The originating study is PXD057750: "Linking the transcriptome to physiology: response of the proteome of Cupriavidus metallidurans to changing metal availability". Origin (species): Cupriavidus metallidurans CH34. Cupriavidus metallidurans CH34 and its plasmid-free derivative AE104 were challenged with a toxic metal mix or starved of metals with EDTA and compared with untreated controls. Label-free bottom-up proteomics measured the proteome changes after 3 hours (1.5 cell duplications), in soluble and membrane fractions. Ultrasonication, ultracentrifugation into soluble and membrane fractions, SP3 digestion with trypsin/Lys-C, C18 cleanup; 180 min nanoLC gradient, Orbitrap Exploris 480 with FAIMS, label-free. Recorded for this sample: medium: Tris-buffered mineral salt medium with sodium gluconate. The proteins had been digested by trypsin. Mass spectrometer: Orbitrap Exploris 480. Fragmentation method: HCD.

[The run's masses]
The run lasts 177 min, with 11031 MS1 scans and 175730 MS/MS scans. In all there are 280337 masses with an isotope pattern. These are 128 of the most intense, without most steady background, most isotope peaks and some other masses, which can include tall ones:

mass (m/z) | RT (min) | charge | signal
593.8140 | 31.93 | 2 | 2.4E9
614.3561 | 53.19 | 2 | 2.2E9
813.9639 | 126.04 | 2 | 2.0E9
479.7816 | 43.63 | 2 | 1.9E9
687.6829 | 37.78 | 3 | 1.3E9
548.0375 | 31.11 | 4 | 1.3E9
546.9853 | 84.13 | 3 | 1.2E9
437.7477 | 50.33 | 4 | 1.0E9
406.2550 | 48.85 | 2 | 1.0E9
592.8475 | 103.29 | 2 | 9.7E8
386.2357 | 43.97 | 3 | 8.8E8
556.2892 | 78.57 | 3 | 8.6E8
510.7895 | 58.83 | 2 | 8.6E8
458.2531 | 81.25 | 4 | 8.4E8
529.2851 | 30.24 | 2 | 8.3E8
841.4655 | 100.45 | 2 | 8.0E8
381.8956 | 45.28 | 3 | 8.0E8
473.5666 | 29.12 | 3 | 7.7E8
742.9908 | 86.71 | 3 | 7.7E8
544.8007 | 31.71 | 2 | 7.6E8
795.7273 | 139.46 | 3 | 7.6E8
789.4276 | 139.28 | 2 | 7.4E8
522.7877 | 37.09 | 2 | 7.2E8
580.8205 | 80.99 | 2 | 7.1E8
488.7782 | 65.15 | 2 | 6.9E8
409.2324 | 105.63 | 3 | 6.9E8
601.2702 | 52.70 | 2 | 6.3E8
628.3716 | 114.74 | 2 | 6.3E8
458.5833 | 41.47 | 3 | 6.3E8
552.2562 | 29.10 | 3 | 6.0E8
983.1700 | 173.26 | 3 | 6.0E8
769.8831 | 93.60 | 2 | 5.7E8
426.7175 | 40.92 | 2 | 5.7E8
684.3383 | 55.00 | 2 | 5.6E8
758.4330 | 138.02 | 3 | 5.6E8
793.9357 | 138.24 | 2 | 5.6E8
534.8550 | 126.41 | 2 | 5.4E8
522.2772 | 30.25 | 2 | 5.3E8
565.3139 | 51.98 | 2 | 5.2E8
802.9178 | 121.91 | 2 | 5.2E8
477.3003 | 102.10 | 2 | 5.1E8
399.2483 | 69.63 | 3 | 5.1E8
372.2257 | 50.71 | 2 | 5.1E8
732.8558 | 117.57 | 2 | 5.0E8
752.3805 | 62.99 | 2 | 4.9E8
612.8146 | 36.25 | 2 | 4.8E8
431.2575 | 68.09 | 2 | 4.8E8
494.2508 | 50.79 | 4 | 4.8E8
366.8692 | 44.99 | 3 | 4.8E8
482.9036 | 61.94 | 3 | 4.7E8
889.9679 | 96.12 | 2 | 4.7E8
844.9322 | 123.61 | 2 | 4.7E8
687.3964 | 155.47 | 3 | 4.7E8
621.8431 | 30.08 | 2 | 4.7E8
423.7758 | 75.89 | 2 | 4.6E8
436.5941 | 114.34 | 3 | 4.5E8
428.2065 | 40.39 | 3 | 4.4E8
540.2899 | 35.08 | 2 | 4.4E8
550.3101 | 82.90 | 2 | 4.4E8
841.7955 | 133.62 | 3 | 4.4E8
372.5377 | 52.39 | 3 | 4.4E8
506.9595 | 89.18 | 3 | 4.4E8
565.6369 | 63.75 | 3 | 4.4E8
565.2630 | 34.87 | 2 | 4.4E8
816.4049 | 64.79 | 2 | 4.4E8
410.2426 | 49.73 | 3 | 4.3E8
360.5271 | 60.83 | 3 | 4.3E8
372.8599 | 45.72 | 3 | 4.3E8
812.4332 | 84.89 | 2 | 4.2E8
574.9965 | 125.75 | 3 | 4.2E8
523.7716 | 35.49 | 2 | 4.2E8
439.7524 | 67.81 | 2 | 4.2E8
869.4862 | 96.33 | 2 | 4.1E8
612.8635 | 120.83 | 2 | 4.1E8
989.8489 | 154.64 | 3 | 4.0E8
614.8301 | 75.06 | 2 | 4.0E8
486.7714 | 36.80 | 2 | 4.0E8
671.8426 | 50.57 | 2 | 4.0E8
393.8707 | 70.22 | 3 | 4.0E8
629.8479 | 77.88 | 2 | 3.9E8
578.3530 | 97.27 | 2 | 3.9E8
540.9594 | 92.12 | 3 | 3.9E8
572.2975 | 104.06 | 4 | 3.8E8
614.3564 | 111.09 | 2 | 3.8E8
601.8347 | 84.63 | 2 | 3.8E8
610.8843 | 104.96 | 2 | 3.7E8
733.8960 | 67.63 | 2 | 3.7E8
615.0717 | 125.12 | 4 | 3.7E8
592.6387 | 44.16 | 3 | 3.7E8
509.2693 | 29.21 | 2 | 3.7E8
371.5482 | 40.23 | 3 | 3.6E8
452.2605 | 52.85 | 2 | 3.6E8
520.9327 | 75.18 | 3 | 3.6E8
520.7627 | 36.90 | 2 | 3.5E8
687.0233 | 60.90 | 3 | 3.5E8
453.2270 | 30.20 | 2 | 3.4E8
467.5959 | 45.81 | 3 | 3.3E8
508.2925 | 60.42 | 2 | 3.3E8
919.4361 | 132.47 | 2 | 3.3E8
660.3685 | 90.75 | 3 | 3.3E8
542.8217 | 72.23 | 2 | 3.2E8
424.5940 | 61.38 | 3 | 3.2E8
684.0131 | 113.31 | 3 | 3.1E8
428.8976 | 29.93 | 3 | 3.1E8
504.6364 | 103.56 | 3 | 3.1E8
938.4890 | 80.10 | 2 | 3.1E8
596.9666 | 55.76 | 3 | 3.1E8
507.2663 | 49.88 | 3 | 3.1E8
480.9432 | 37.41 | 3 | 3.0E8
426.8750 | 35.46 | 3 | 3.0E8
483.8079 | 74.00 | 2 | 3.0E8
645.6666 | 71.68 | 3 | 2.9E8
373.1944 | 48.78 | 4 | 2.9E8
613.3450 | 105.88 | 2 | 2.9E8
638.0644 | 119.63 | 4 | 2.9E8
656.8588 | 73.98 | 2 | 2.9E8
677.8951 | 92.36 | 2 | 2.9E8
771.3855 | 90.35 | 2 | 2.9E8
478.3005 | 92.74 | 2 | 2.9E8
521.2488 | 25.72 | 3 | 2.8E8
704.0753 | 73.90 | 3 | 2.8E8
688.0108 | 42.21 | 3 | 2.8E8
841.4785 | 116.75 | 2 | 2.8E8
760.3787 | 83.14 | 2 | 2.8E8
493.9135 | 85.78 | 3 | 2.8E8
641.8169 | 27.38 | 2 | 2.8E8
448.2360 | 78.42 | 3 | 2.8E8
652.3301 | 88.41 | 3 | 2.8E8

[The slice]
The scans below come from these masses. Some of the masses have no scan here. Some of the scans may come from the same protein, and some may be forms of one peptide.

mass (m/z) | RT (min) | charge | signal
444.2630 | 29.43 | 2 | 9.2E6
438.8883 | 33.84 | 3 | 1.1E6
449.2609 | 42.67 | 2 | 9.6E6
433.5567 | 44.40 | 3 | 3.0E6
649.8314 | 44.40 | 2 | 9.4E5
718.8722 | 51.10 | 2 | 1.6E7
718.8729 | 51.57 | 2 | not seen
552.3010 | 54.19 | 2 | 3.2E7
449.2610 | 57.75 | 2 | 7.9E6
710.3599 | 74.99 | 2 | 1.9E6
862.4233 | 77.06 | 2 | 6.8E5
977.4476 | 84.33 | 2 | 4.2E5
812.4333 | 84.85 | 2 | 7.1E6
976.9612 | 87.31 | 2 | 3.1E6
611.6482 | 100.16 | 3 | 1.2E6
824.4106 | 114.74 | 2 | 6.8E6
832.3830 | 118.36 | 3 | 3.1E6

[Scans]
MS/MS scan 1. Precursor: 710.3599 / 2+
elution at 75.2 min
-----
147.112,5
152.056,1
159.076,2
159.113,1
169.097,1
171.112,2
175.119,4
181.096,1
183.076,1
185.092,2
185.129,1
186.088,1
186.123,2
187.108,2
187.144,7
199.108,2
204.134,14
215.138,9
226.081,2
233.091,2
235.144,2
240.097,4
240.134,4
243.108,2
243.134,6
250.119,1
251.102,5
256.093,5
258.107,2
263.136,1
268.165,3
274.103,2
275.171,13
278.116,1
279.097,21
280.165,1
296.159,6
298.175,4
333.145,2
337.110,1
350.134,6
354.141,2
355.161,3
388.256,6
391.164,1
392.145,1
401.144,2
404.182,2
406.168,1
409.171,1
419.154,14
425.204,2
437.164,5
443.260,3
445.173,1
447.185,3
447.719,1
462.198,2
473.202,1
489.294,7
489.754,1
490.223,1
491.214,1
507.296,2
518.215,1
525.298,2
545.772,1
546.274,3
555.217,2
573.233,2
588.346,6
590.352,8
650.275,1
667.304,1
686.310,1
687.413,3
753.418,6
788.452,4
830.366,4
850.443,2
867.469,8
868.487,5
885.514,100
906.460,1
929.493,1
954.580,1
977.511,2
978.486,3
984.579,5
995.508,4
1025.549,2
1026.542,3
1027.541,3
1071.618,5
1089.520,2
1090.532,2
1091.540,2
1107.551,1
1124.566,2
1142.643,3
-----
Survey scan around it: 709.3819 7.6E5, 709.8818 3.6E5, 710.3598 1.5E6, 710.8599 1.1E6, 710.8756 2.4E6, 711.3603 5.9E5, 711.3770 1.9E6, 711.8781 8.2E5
Possible identities:
  [Gln->pyro-Glu]-QALEQNYTTLAGK - 99%
What each peak is:
* 147.112 = y_1
* 183.076 = b_2
* 186.123 = y_2-H2O
* 187.108 = y_2-NH3
* 204.134 = y_2
* 268.165 = a_3
* 275.171 = y_3
* 296.159 = b_3
* 388.256 = y_4
* 425.204 = b_4
* 489.294 = y_5
* 489.754 = y_9-NH3^2
* 590.352 = y_6
* 650.275 = b_6-NH3
* 667.304 = b_6
* 753.418 = y_7
* 830.366 = b_7
* 850.443 = y_8-NH3
* 867.469 = y_8
* 977.511 = y_9-H2O
* 978.486 = y_9-NH3
* 995.508 = y_9
* 1107.551 = y_10-NH3
* 1124.566 = y_10
Further peaks fit a co-eluting peptide: YDASVPTVVGAVSR/2 at m/z 710.88, with y_1 175.119, b_2 279.097, b_3 350.134, b_4 437.164, y_6 588.346, y_7 687.413, y_9 885.514, y_10 984.579, y_11 1071.618

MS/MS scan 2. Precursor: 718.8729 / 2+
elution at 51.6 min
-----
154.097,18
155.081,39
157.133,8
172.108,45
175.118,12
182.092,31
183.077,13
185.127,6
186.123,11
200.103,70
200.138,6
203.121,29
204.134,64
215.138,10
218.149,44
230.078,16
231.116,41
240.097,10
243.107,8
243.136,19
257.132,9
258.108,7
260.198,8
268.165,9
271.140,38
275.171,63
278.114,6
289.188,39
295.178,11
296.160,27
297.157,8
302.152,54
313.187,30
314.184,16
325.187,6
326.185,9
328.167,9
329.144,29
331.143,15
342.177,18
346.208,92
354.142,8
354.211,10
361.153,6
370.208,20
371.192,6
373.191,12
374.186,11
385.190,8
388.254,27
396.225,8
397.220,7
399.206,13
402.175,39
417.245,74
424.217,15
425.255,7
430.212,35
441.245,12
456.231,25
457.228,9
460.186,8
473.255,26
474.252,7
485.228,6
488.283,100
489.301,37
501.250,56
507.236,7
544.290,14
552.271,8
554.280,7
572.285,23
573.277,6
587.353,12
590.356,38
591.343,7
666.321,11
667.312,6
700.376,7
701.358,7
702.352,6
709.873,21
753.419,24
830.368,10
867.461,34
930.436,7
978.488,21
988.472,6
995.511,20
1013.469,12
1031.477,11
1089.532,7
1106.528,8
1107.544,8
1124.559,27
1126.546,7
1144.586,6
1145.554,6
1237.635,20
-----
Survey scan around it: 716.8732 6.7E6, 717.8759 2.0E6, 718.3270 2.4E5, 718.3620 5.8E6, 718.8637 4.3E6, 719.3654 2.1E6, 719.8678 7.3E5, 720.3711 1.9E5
Relative to scan 1, this peptide measures about 17.03 Da heavier. The peaks in common include that scan's y_3, y_4, y_5, y_6, y_7, y_8, y_9 and y_10. Shifted by that mass: scan 1's b_2 to 200.103, b_3 to 313.187.
Possible identities:
  QALEQNYTTLAGK - 99%
What each peak is:
* 172.108 = a_2
* 182.092 = b_2-H2O
* 183.077 = b_2-NH3
* 186.123 = y_2-H2O
* 200.103 = b_2
* 204.134 = y_2
* 275.171 = y_3
* 295.178 = b_3-H2O
* 296.160 = b_3-NH3
* 313.187 = b_3
* 371.192 = int(LEQ)
* 388.254 = y_4
* 424.217 = b_4-H2O
* 489.301 = y_5
* 552.271 = b_5-H2O
* 554.280 = y_10-NH3^2
* 590.356 = y_6
* 666.321 = b_6-H2O
* 667.312 = b_6-NH3
* 709.873 = p-H2O^2
* 753.419 = y_7
* 830.368 = b_7-NH3
* 867.461 = y_8
* 930.436 = b_8-H2O
* 978.488 = y_9-NH3
* 995.511 = y_9
* 1031.477 = b_9-H2O
* 1106.528 = y_10-H2O
* 1107.544 = y_10-NH3
* 1124.559 = y_10
* 1144.586 = b_10-H2O
* 1145.554 = b_10-NH3
* 1237.635 = y_11

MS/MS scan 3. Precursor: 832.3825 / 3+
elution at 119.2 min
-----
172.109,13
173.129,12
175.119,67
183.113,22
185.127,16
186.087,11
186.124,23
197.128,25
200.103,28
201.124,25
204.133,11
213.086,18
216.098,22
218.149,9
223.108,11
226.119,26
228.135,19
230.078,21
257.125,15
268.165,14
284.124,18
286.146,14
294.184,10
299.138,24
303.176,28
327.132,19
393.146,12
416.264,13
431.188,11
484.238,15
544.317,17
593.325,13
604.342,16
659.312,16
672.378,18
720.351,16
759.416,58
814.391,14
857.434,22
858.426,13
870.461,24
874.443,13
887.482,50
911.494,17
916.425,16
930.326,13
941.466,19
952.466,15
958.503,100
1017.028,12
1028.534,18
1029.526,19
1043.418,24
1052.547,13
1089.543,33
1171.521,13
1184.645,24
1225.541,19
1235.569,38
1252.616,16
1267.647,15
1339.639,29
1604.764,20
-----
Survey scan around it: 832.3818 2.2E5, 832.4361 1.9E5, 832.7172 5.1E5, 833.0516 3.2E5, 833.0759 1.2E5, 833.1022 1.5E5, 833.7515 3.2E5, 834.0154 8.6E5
Possible identities:
  YYGDGC[Carbamidomethyl]VDLISYMAQSQQIQR - 99%
What each peak is:
* 172.109 = int(AQ-CO)
* 173.129 = int(IS-CO)
* 175.119 = y_1
* 183.113 = int(IS-H2O)
* 200.103 = int(AQ)
* 201.124 = int(IS)
* 216.098 = int(QS)
* 230.078 = int(GDG)
* 257.125 = int(QQ)
* 286.146 = y_2-NH3
* 299.138 = a_2
* 303.176 = y_2
* 327.132 = b_2
* 416.264 = y_3
* 544.317 = y_4
* 672.378 = y_5
* 759.416 = y_6
* 887.482 = y_7
* 930.326 = b_8
* 941.466 = y_8-NH3
* 958.503 = y_8
* 1043.418 = b_9
* 1089.543 = y_9
* 1235.569 = y_10-NH3
* 1252.616 = y_10
* 1339.639 = y_11

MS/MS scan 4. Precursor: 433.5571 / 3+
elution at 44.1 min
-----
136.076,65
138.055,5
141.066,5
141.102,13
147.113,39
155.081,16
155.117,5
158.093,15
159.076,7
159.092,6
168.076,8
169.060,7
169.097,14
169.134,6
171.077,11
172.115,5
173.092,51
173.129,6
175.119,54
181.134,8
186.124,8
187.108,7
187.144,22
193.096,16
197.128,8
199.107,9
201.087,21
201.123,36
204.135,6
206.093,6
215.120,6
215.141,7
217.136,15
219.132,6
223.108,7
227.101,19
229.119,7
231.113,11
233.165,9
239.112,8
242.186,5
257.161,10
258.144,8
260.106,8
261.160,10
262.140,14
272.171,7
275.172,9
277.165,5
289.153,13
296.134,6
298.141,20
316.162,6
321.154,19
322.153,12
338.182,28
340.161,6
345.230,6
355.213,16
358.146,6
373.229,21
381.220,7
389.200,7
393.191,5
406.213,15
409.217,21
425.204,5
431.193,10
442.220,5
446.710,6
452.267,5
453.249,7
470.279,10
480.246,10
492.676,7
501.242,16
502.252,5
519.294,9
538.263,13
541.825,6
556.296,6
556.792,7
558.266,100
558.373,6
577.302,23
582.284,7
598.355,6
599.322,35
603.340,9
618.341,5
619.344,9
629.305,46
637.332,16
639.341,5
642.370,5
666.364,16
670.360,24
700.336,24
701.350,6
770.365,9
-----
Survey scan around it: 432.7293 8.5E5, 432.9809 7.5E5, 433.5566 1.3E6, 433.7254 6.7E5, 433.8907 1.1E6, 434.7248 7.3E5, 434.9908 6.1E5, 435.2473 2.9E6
Possible identities:
  KLMPEAAGYYR - 99%
What each peak is:
* 136.076 = Imm-Y
* 158.093 = y_1-NH3
* 175.119 = y_1
* 242.186 = b_2
* 298.141 = int(PEA)
* 321.154 = y_2-NH3
* 338.182 = y_2
* 345.230 = a_3
* 355.213 = b_3-H2O
* 358.146 = int(MPE)
* 373.229 = b_3
* 452.267 = b_4-H2O
* 453.249 = b_4-NH3
* 470.279 = b_4
* 501.242 = y_3
* 558.266 = y_4
* 599.322 = b_5
* 629.305 = y_5
* 670.360 = b_6
* 700.336 = y_6

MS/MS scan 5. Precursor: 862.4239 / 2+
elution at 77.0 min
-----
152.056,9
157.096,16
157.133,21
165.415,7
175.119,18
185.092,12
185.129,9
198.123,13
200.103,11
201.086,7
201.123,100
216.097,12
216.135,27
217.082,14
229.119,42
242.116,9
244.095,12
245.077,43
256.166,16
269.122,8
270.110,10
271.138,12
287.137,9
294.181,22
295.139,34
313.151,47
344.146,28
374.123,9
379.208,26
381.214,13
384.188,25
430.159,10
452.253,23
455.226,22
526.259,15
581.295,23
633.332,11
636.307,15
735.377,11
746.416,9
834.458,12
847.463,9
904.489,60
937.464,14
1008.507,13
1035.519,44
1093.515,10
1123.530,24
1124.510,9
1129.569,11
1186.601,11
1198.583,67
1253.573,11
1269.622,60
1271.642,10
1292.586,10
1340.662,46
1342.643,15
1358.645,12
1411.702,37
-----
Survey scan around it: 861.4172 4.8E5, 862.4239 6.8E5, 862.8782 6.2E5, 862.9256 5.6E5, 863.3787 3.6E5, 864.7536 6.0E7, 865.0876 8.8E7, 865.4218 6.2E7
Possible identities:
  PSQAAAYMGTISGNLSR - 99%
What each peak is:
* 157.096 = a_2
* 175.119 = y_1
* 185.092 = b_2
* 200.103 = int(QA)
* 201.123 = int(IS)
* 216.097 = int(SQ)
* 271.138 = int(QAA)
* 287.137 = int(SQA)
* 295.139 = b_3-H2O
* 313.151 = b_3
* 384.188 = b_4
* 455.226 = b_5
* 526.259 = b_6
* 633.332 = y_6
* 746.416 = y_7
* 847.463 = y_8
* 904.489 = y_9
* 1035.519 = y_10
* 1198.583 = y_11
* 1269.622 = y_12
* 1340.662 = y_13
* 1411.702 = y_14

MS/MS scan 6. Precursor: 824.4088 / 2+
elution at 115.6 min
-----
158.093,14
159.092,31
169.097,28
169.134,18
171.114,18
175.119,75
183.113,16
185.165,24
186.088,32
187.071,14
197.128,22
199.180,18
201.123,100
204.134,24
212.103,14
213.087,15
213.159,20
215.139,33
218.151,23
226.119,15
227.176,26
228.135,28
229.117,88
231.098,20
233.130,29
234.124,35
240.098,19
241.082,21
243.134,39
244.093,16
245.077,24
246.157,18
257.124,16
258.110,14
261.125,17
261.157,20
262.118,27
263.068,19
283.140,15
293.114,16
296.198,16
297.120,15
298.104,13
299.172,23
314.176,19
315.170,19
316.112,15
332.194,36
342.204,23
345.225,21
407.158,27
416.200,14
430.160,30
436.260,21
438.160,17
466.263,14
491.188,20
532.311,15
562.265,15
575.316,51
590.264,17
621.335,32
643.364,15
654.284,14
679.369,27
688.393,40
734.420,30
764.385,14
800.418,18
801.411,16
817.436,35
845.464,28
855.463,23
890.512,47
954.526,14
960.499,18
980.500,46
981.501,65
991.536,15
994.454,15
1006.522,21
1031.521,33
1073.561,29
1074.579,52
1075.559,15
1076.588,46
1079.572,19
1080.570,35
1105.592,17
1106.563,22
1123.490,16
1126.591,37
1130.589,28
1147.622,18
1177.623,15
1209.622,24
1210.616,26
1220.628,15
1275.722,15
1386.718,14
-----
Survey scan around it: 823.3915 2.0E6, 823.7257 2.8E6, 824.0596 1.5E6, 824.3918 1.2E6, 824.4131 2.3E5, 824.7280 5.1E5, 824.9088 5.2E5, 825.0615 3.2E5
Possible identities:
  DEQGAAWGVIGQFAAK - 99%
What each peak is:
* 159.092 = Imm-W
* 201.123 = y_2-NH3
* 218.151 = y_2
* 245.077 = b_2
* 430.160 = b_4
* 436.260 = y_4
* 621.335 = y_6
* 734.420 = y_7
* 890.512 = y_9
* 1076.588 = y_10
* 1130.589 = y_11-NH3
* 1147.622 = y_11
* 1386.718 = y_14-NH3
Further peaks fit a co-eluting peptide: NFNDVQEGDQLEVYEITEVAR/3 at m/z 823.39, with y_1 175.119, y_2 246.157, b_2 262.118, y_3 345.225, b_4 491.188, y_5 575.316, y_7 817.436, y_8 980.500, y_9 1079.572

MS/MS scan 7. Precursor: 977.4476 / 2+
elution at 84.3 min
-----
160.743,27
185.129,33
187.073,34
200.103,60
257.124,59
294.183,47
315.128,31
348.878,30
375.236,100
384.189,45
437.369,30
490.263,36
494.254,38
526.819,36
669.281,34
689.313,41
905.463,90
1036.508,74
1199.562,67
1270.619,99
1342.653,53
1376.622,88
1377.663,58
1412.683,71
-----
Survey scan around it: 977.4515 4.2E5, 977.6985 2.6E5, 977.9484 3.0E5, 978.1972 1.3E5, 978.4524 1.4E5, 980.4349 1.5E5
Possible identities:
  NDPSQAAAYMGTISGN[Deamidated]LSR - 90%
What each peak is:
* 200.103 = int(QA)
* 375.236 = y_3
* 384.189 = int(PSQA)
* 490.263 = y_4
* 905.463 = y_9
* 1036.508 = y_10
* 1199.562 = y_11
* 1270.619 = y_12
* 1412.683 = y_14

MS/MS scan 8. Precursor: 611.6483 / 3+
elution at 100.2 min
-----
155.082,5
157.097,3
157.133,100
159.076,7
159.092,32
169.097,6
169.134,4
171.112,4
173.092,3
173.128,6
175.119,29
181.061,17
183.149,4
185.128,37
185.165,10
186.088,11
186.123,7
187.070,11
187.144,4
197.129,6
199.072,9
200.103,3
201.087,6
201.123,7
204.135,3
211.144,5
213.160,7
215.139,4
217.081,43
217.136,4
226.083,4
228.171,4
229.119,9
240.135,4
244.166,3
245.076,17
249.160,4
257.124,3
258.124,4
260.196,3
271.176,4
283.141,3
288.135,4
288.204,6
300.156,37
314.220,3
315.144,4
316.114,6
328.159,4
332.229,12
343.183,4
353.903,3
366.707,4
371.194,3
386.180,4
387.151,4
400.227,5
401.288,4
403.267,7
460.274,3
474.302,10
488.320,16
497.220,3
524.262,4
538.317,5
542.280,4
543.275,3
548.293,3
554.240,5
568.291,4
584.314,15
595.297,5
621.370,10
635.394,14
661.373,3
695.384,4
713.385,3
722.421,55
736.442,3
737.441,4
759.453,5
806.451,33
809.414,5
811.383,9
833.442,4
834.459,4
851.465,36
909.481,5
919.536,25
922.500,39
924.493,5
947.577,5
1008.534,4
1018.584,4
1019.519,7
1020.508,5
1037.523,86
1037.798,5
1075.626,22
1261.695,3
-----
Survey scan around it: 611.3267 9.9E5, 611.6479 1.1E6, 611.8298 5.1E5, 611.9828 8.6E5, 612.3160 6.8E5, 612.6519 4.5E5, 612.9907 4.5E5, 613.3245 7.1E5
Relative to scan 6, this peptide measures about 185.12 Da heavier. Shared peaks include scan 6's b_2. Moved by the same mass: that scan's y_2 to 403.267 (y_3 here), y_4 to 621.370 (y_5 here), y_6 to 806.451 (y_7 here), y_7 to 919.536 (y_8 here), y_9 to 1075.626 (y_10 here).
Possible identities:
  DEQGAAWGVIGQFAAKK[Carbamidomethyl] - 70%
  DEQGAAWGVIGQFAAK[Carbamidomethyl]K - 5%
Too few site-determining ions to place the modification firmly.
What each peak is for the first candidate:
* 159.092 = Imm-W
* 186.123 = y_1-H2O
* 200.103 = int(GAA)
* 204.135 = y_1
* 217.081 = a_2
* 245.076 = b_2
* 257.124 = int(QGA)
* 271.176 = int(AAK)
* 314.220 = y_2-H2O
* 315.144 = int(AWG)
* 328.159 = int(QGAA)
* 332.229 = y_2
* 366.707 = y_6-NH3^2
* 386.180 = int(GAAW)
* 403.267 = y_3
* 460.274 = y_8^2
* 474.302 = y_4
* 538.317 = y_10^2
* 621.370 = y_5
* 806.451 = y_7
* 919.536 = y_8
* 1075.626 = y_10
* 1261.695 = y_11

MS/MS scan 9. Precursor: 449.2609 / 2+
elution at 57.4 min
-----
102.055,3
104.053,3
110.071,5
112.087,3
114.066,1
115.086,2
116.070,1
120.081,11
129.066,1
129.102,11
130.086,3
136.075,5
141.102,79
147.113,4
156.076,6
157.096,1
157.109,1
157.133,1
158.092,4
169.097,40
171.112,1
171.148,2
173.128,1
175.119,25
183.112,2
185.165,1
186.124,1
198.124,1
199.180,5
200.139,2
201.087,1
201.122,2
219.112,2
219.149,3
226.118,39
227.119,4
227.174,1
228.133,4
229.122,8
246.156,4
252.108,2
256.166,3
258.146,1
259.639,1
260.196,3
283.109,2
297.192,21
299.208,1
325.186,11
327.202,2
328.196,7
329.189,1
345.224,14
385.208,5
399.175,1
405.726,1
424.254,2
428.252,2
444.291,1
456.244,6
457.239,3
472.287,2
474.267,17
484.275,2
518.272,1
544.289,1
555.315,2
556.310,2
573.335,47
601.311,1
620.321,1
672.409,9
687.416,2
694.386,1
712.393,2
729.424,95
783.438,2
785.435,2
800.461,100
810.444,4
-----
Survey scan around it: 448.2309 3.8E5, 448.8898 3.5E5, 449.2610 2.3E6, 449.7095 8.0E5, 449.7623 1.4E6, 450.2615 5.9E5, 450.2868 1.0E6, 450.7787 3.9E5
Possible identities:
  IAAALPDAR - 40%
  IAAAPLDAR - 15%
The order of two neighbouring residues is in doubt.
What each peak is for the first candidate:
* 112.087 = Imm-R-NH3
* 157.109 = y_1-H2O
* 157.133 = a_2
* 158.092 = y_1-NH3
* 175.119 = y_1
* 246.156 = y_2
* 256.166 = b_3
* 299.208 = a_4
* 327.202 = b_4

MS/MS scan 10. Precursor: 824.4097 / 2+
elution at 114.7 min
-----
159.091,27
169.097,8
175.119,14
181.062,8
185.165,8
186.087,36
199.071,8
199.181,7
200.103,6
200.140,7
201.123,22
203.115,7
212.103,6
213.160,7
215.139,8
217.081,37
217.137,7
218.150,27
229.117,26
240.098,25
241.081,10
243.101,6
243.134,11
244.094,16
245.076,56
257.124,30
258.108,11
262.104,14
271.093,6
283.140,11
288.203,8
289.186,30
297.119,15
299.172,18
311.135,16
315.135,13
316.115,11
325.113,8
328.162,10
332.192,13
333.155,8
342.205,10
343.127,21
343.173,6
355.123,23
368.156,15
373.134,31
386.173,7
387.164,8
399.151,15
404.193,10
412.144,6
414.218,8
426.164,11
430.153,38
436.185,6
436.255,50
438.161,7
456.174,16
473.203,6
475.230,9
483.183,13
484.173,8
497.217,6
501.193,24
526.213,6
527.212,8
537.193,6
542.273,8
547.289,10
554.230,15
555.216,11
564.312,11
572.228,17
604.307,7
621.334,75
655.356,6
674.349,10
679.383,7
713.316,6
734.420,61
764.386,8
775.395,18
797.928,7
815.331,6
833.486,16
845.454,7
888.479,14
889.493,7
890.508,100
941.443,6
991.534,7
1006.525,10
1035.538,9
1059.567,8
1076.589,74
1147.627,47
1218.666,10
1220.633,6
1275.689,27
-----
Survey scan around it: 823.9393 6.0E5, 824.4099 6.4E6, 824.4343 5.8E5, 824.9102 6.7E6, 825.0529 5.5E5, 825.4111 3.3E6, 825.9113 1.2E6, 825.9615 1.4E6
The same precursor as scan 6. Recurring here: that scan's b_4, y_2, y_4, y_6, y_7, y_9, y_10 and y_11.
Possible identities:
  DEQGAAWGVIGQFAAK - 99%
What each peak is:
* 159.091 = Imm-W
* 185.165 = int(VI-CO)
* 186.087 = int(QG)
* 200.103 = int(GAA)
* 200.140 = y_2-H2O
* 201.123 = y_2-NH3
* 213.160 = int(VI)
* 217.081 = a_2
* 218.150 = y_2
* 240.098 = int(EQ-H2O)
* 245.076 = b_2
* 257.124 = int(QGA)
* 258.108 = int(EQ)
* 289.186 = y_3
* 299.172 = int(IGQ)
* 328.162 = int(QGAA)
* 333.155 = int(GQF)
* 343.173 = int(WGV)
* 355.123 = b_3-H2O
* 373.134 = b_3
* 404.193 = int(GQFA)
* 412.144 = b_4-H2O
* 430.153 = b_4
* 436.255 = y_4
* 483.183 = b_5-H2O
* 501.193 = b_5
* 547.289 = y_5-NH3
* 564.312 = y_5
* 572.228 = b_6
* 604.307 = y_6-NH3
* 621.334 = y_6
* 734.420 = y_7
* 815.331 = b_8
* 833.486 = y_8
* 890.508 = y_9
* 1059.567 = y_10-NH3
* 1076.589 = y_10
* 1147.627 = y_11
* 1218.666 = y_12
* 1275.689 = y_13

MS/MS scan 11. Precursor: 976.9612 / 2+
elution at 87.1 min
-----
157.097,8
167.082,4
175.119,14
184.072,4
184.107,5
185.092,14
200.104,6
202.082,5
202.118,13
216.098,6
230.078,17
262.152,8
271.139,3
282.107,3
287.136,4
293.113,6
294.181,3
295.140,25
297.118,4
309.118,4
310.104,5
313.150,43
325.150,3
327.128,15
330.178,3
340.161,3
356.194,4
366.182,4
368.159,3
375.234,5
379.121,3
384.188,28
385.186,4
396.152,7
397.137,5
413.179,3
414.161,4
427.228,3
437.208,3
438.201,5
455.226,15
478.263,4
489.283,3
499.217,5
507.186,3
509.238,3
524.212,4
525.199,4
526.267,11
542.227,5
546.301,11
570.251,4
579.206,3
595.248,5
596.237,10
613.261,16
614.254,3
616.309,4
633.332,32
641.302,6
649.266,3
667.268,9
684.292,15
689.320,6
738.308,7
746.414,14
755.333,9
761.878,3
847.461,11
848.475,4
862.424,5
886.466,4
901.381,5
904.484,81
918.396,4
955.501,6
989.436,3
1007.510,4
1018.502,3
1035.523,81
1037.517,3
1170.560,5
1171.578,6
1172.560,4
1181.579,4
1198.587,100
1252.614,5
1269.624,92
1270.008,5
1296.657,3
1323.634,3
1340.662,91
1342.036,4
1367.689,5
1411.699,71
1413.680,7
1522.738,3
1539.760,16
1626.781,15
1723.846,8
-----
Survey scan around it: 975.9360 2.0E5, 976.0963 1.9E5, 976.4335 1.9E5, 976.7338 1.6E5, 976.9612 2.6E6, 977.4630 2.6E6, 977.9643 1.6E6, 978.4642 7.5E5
Against scan 7, this peptide measures about 0.97 Da lighter. Recurring here: that scan's y_3. Shifted by that mass: that scan's y_4 to 489.283, y_9 to 904.484, y_10 to 1035.523, y_11 to 1198.587, y_12 to 1269.624.
Possible identities:
  NDPSQAAAYMGTISGNLSR - 99%
What each peak is:
* 157.097 = int(PS-CO)
* 167.082 = int(PS-H2O)
* 175.119 = y_1
* 185.092 = int(PS)
* 200.104 = int(QA)
* 202.082 = a_2
* 216.098 = int(SQ)
* 230.078 = b_2
* 262.152 = y_2
* 271.139 = int(QAA)
* 287.136 = int(SQA)
* 295.140 = int(PSQ-H2O)
* 309.118 = b_3-H2O
* 310.104 = b_3-NH3
* 313.150 = int(PSQ)
* 327.128 = b_3
* 375.234 = y_3
* 384.188 = int(PSQA)
* 396.152 = b_4-H2O
* 397.137 = b_4-NH3
* 414.161 = b_4
* 455.226 = int(PSQAA)
* 489.283 = y_4
* 524.212 = b_5-H2O
* 525.199 = b_5-NH3
* 542.227 = b_5
* 546.301 = y_5
* 595.248 = b_6-H2O
* 596.237 = b_6-NH3
* 613.261 = b_6
* 616.309 = y_6-NH3
* 633.332 = y_6
* 667.268 = b_7-NH3
* 684.292 = b_7
* 738.308 = b_8-NH3
* 746.414 = y_7
* 755.333 = b_8
* 761.878 = y_15-NH3^2
* 847.461 = y_8
* 862.424 = y_17^2
* 886.466 = y_9-H2O
* 901.381 = b_9-NH3
* 904.484 = y_9
* 918.396 = b_9
* 1018.502 = y_10-NH3
* 1035.523 = y_10
* 1181.579 = y_11-NH3
* 1198.587 = y_11
* 1252.614 = y_12-NH3
* 1269.624 = y_12
* 1323.634 = y_13-NH3
* 1340.662 = y_13
* 1411.699 = y_14
* 1522.738 = y_15-NH3
* 1539.760 = y_15
* 1626.781 = y_16
* 1723.846 = y_17

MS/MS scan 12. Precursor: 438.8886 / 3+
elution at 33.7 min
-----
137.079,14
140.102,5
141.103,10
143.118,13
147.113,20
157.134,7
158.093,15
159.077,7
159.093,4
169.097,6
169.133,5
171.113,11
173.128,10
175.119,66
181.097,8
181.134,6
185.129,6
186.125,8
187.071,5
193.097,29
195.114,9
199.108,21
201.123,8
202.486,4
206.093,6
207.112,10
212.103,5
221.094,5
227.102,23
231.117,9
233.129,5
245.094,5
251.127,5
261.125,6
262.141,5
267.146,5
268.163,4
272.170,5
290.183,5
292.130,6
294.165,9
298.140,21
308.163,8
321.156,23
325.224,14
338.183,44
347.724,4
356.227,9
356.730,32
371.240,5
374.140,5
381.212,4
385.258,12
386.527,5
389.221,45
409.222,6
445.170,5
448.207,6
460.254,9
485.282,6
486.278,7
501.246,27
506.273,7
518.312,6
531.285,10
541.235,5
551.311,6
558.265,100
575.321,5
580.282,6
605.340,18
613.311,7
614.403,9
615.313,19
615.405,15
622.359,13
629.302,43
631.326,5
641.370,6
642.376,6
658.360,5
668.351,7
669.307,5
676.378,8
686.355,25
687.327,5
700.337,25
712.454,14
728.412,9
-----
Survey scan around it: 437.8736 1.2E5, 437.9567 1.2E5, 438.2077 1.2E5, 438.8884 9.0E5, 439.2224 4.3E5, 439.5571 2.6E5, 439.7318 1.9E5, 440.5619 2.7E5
Against scan 4, the neutral mass is about 15.99 Da heavier. Shared peaks include that scan's y_1, y_2, y_3, y_4, y_5 and y_6. Moved by the same mass: scan 4's b_3 to 389.221, b_4 to 486.278, b_5 to 615.313, b_6 to 686.355.
Possible identities:
  KLM[Oxidation]PEAAGYYR - 99%
What each peak is:
* 158.093 = y_1-NH3
* 175.119 = y_1
* 193.097 = int(GY-CO)
* 195.114 = b_3^2
* 199.108 = int(PE-CO)
* 221.094 = int(GY)
* 227.102 = int(PE)
* 245.094 = int(M[Oxidation]P)
* 251.127 = y_3^2
* 261.125 = int(LM[Oxidation])
* 292.130 = int(AGY)
* 298.140 = int(PEA)
* 308.163 = b_5^2
* 321.156 = y_2-NH3
* 325.224 = b_3-CH4SO
* 338.183 = y_2
* 374.140 = int(M[Oxidation]PE)
* 389.221 = b_3
* 486.278 = b_4
* 501.246 = y_3
* 541.235 = y_4-NH3
* 558.265 = y_4
* 615.313 = b_5
* 622.359 = b_6-CH4SO
* 629.302 = y_5
* 658.360 = a_6
* 668.351 = b_6-H2O
* 686.355 = b_6
* 700.337 = y_6
Further peaks fit a co-eluting peptide: GGSASFPVR/2 at m/z 439.23, with y_3 371.240, y_4 518.312, y_5 605.340, y_6 676.378

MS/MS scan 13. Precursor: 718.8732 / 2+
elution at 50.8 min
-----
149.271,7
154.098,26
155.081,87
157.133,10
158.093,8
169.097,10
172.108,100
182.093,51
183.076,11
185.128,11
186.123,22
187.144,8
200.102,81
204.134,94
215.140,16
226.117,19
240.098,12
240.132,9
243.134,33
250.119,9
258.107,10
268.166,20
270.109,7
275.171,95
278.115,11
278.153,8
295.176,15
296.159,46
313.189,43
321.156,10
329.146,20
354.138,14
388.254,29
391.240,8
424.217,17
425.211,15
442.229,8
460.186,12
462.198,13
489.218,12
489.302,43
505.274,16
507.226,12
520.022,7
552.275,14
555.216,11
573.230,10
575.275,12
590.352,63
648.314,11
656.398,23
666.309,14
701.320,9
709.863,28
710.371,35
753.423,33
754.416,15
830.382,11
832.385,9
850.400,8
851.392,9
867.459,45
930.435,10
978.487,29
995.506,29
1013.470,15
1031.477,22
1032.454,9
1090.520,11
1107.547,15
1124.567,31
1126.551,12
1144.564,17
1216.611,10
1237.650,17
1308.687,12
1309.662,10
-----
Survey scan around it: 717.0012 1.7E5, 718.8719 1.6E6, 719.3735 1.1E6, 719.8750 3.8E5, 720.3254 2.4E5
The same precursor as scan 2. The peaks in common include scan 2's y_4, y_5, y_6, y_7, y_8, y_9, y_10 and y_11.
Possible identities:
  QALEQNYTTLAGK - 99%
What each peak is:
* 157.133 = int(AL-CO)
* 172.108 = a_2
* 182.093 = b_2-H2O
* 183.076 = b_2-NH3
* 185.128 = int(AL)
* 186.123 = y_2-H2O
* 187.144 = int(TL-CO)
* 200.102 = b_2
* 204.134 = y_2
* 215.140 = int(TL)
* 240.098 = int(EQ-H2O)
* 243.134 = int(LE)
* 250.119 = int(NY-CO)
* 258.107 = int(EQ)
* 275.171 = y_3
* 278.115 = int(NY)
* 295.176 = b_3-H2O
* 296.159 = b_3-NH3
* 313.189 = b_3
* 388.254 = y_4
* 424.217 = b_4-H2O
* 425.211 = b_4-NH3
* 442.229 = b_4
* 489.302 = y_5
* 552.275 = b_5-H2O
* 590.352 = y_6
* 666.309 = b_6-H2O
* 709.863 = p-H2O^2
* 710.371 = p-NH3^2
* 753.423 = y_7
* 830.382 = b_7-NH3
* 867.459 = y_8
* 930.435 = b_8-H2O
* 978.487 = y_9-NH3
* 995.506 = y_9
* 1031.477 = b_9-H2O
* 1032.454 = b_9-NH3
* 1107.547 = y_10-NH3
* 1124.567 = y_10
* 1144.564 = b_10-H2O
* 1237.650 = y_11
* 1308.687 = y_12

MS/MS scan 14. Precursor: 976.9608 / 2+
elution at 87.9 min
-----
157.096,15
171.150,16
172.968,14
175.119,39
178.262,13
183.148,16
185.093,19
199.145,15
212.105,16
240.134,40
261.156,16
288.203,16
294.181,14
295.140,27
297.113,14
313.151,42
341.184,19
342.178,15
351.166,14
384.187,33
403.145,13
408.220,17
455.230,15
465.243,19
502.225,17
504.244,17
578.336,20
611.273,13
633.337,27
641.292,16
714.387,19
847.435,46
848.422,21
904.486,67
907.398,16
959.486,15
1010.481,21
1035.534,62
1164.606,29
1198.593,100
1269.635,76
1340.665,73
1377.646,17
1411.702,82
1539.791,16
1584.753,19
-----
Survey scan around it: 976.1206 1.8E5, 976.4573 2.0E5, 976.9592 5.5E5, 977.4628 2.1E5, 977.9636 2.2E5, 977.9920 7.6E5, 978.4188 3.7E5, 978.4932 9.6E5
The same precursor as scan 11. Shared peaks include that scan's y_1, y_6, y_9, y_10, y_11, y_12, y_13 and y_14.
Possible identities:
  NDPSQAAAYMGTISGNLSR - 90%
What each peak is:
* 157.096 = int(PS-CO)
* 175.119 = y_1
* 185.093 = int(PS)
* 295.140 = int(PSQ-H2O)
* 313.151 = int(PSQ)
* 342.178 = int(QAAA)
* 384.187 = int(PSQA)
* 633.337 = y_6
* 904.486 = y_9
* 1035.534 = y_10
* 1198.593 = y_11
* 1269.635 = y_12
* 1340.665 = y_13
* 1411.702 = y_14

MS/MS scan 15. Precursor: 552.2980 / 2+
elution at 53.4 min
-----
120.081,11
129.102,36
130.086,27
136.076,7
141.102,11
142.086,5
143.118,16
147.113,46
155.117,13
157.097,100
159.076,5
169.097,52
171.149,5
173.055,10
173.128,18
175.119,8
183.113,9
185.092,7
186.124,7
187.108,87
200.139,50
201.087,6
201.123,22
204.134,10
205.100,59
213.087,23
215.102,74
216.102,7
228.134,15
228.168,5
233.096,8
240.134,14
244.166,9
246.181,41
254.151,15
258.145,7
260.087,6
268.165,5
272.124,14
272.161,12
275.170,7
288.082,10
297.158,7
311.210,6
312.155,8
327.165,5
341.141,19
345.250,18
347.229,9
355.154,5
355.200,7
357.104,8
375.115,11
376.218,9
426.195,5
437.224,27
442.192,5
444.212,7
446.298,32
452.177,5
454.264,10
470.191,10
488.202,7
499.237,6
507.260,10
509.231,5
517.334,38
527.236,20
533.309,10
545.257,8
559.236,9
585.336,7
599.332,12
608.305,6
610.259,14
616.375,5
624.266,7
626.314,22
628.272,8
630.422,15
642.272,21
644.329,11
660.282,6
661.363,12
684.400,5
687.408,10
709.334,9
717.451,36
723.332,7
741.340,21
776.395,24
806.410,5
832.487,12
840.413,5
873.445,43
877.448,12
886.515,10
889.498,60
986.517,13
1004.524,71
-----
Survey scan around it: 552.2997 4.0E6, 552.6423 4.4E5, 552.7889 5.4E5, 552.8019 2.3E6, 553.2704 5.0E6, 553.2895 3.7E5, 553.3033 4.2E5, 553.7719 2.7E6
Possible identities:
  VDGDSLATVVK - 90%
What each peak is:
* 129.102 = y_1-H2O
* 130.086 = y_1-NH3
* 147.113 = y_1
* 187.108 = a_2
* 215.102 = b_2
* 228.168 = y_2-H2O
* 246.181 = y_2
* 254.151 = int(SLA-H2O)
* 260.087 = int(GDS)
* 272.124 = b_3
* 272.161 = int(SLA)
* 288.082 = int(DGD)
* 345.250 = y_3
* 375.115 = int(DGDS)
* 446.298 = y_4
* 517.334 = y_5
* 630.422 = y_6
* 717.451 = y_7
* 741.340 = b_8-H2O
* 840.413 = b_9-H2O
* 889.498 = y_9
* 986.517 = y_10-H2O
* 1004.524 = y_10
Further peaks fit a co-eluting peptide: TMPDQWTVK/2 at m/z 553.27, with b_2 233.096, y_3 347.229, y_4 533.309, y_5 661.363, y_6 776.395, y_7 873.445

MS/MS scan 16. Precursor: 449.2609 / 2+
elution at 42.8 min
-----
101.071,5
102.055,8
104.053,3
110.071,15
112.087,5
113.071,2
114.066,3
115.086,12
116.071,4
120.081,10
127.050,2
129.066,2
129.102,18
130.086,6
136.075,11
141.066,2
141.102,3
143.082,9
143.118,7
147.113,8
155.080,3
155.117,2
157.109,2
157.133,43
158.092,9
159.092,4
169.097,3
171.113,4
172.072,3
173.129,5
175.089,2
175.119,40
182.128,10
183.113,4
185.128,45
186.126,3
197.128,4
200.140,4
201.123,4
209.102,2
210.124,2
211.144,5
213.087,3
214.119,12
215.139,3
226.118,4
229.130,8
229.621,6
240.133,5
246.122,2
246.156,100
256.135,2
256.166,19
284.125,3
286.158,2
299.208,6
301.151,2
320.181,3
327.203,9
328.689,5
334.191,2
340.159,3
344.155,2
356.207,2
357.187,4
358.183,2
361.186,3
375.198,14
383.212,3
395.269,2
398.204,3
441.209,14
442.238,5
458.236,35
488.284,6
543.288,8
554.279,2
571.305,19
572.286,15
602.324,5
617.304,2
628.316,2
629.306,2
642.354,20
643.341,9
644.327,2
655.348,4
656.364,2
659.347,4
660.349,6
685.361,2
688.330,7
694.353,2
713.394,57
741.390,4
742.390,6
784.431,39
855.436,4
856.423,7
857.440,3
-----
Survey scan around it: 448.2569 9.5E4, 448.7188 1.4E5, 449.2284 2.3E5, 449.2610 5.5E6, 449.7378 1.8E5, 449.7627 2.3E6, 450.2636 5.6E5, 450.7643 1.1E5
Possible identities:
  IAAALPDAR - 99%
What each peak is:
* 112.087 = Imm-R-NH3
* 115.086 = int(AA-CO)
* 143.082 = int(AA)
* 157.109 = y_1-H2O
* 157.133 = a_2
* 158.092 = y_1-NH3
* 175.119 = y_1
* 185.128 = b_2
* 211.144 = int(LP)
* 213.087 = int(PD)
* 214.119 = int(AAA)
* 229.130 = y_2-NH3
* 229.621 = y_4^2
* 246.156 = y_2
* 256.166 = b_3
* 284.125 = int(PDA)
* 299.208 = a_4
* 327.203 = b_4
* 344.155 = y_3-NH3
* 361.186 = y_3
* 441.209 = y_4-NH3
* 458.236 = y_4
* 642.354 = y_6
* 713.394 = y_7
* 784.431 = y_8

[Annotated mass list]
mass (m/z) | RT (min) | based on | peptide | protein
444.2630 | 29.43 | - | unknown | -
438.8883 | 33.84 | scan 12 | KLM[Oxidation]PEAAGYYR | Soluble lytic murein transglycosylase (Q1LS14)
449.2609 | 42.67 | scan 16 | IAAALPDAR | Soluble lytic murein transglycosylase (Q1LS14)
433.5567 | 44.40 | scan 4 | KLMPEAAGYYR | Soluble lytic murein transglycosylase (Q1LS14)
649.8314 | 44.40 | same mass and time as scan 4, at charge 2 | KLMPEAAGYYR | Soluble lytic murein transglycosylase (Q1LS14)
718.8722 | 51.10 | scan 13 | QALEQNYTTLAGK | Soluble lytic murein transglycosylase (Q1LS14)
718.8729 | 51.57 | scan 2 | QALEQNYTTLAGK | Soluble lytic murein transglycosylase (Q1LS14)
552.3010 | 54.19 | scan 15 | VDGDSLATVVK | Soluble lytic murein transglycosylase (Q1LS14)
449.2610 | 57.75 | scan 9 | IAAALPDAR (only a guess) | Soluble lytic murein transglycosylase (Q1LS14), if the peptide is right
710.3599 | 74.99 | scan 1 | [Gln->pyro-Glu]-QALEQNYTTLAGK | Soluble lytic murein transglycosylase (Q1LS14)
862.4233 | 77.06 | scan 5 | PSQAAAYMGTISGNLSR | Soluble lytic murein transglycosylase (Q1LS14)
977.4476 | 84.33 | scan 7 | NDPSQAAAYMGTISGN[Deamidated]LSR | Soluble lytic murein transglycosylase (Q1LS14)
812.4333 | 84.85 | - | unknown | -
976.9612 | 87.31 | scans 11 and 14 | NDPSQAAAYMGTISGNLSR | Soluble lytic murein transglycosylase (Q1LS14)
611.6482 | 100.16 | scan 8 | DEQGAAWGVIGQFAAKK[Carbamidomethyl] (uncertain) | Soluble lytic murein transglycosylase (Q1LS14), if the peptide is right
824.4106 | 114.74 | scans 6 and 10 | DEQGAAWGVIGQFAAK | Soluble lytic murein transglycosylase (Q1LS14)
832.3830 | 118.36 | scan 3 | YYGDGC[Carbamidomethyl]VDLISYMAQSQQIQR | Soluble lytic murein transglycosylase (Q1LS14)

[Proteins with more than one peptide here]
- Scans 1, 2, 3, 4, 5, 6, 7, 10, 11, 12, 13, 14, 15 and 16: 8 peptides of Soluble lytic murein transglycosylase (Rmet_0176, Q1LS14). These scans cover residues 189-209, 218-250 and 254-299 of its 655 residues. Scans 8 and 9 may belong here too.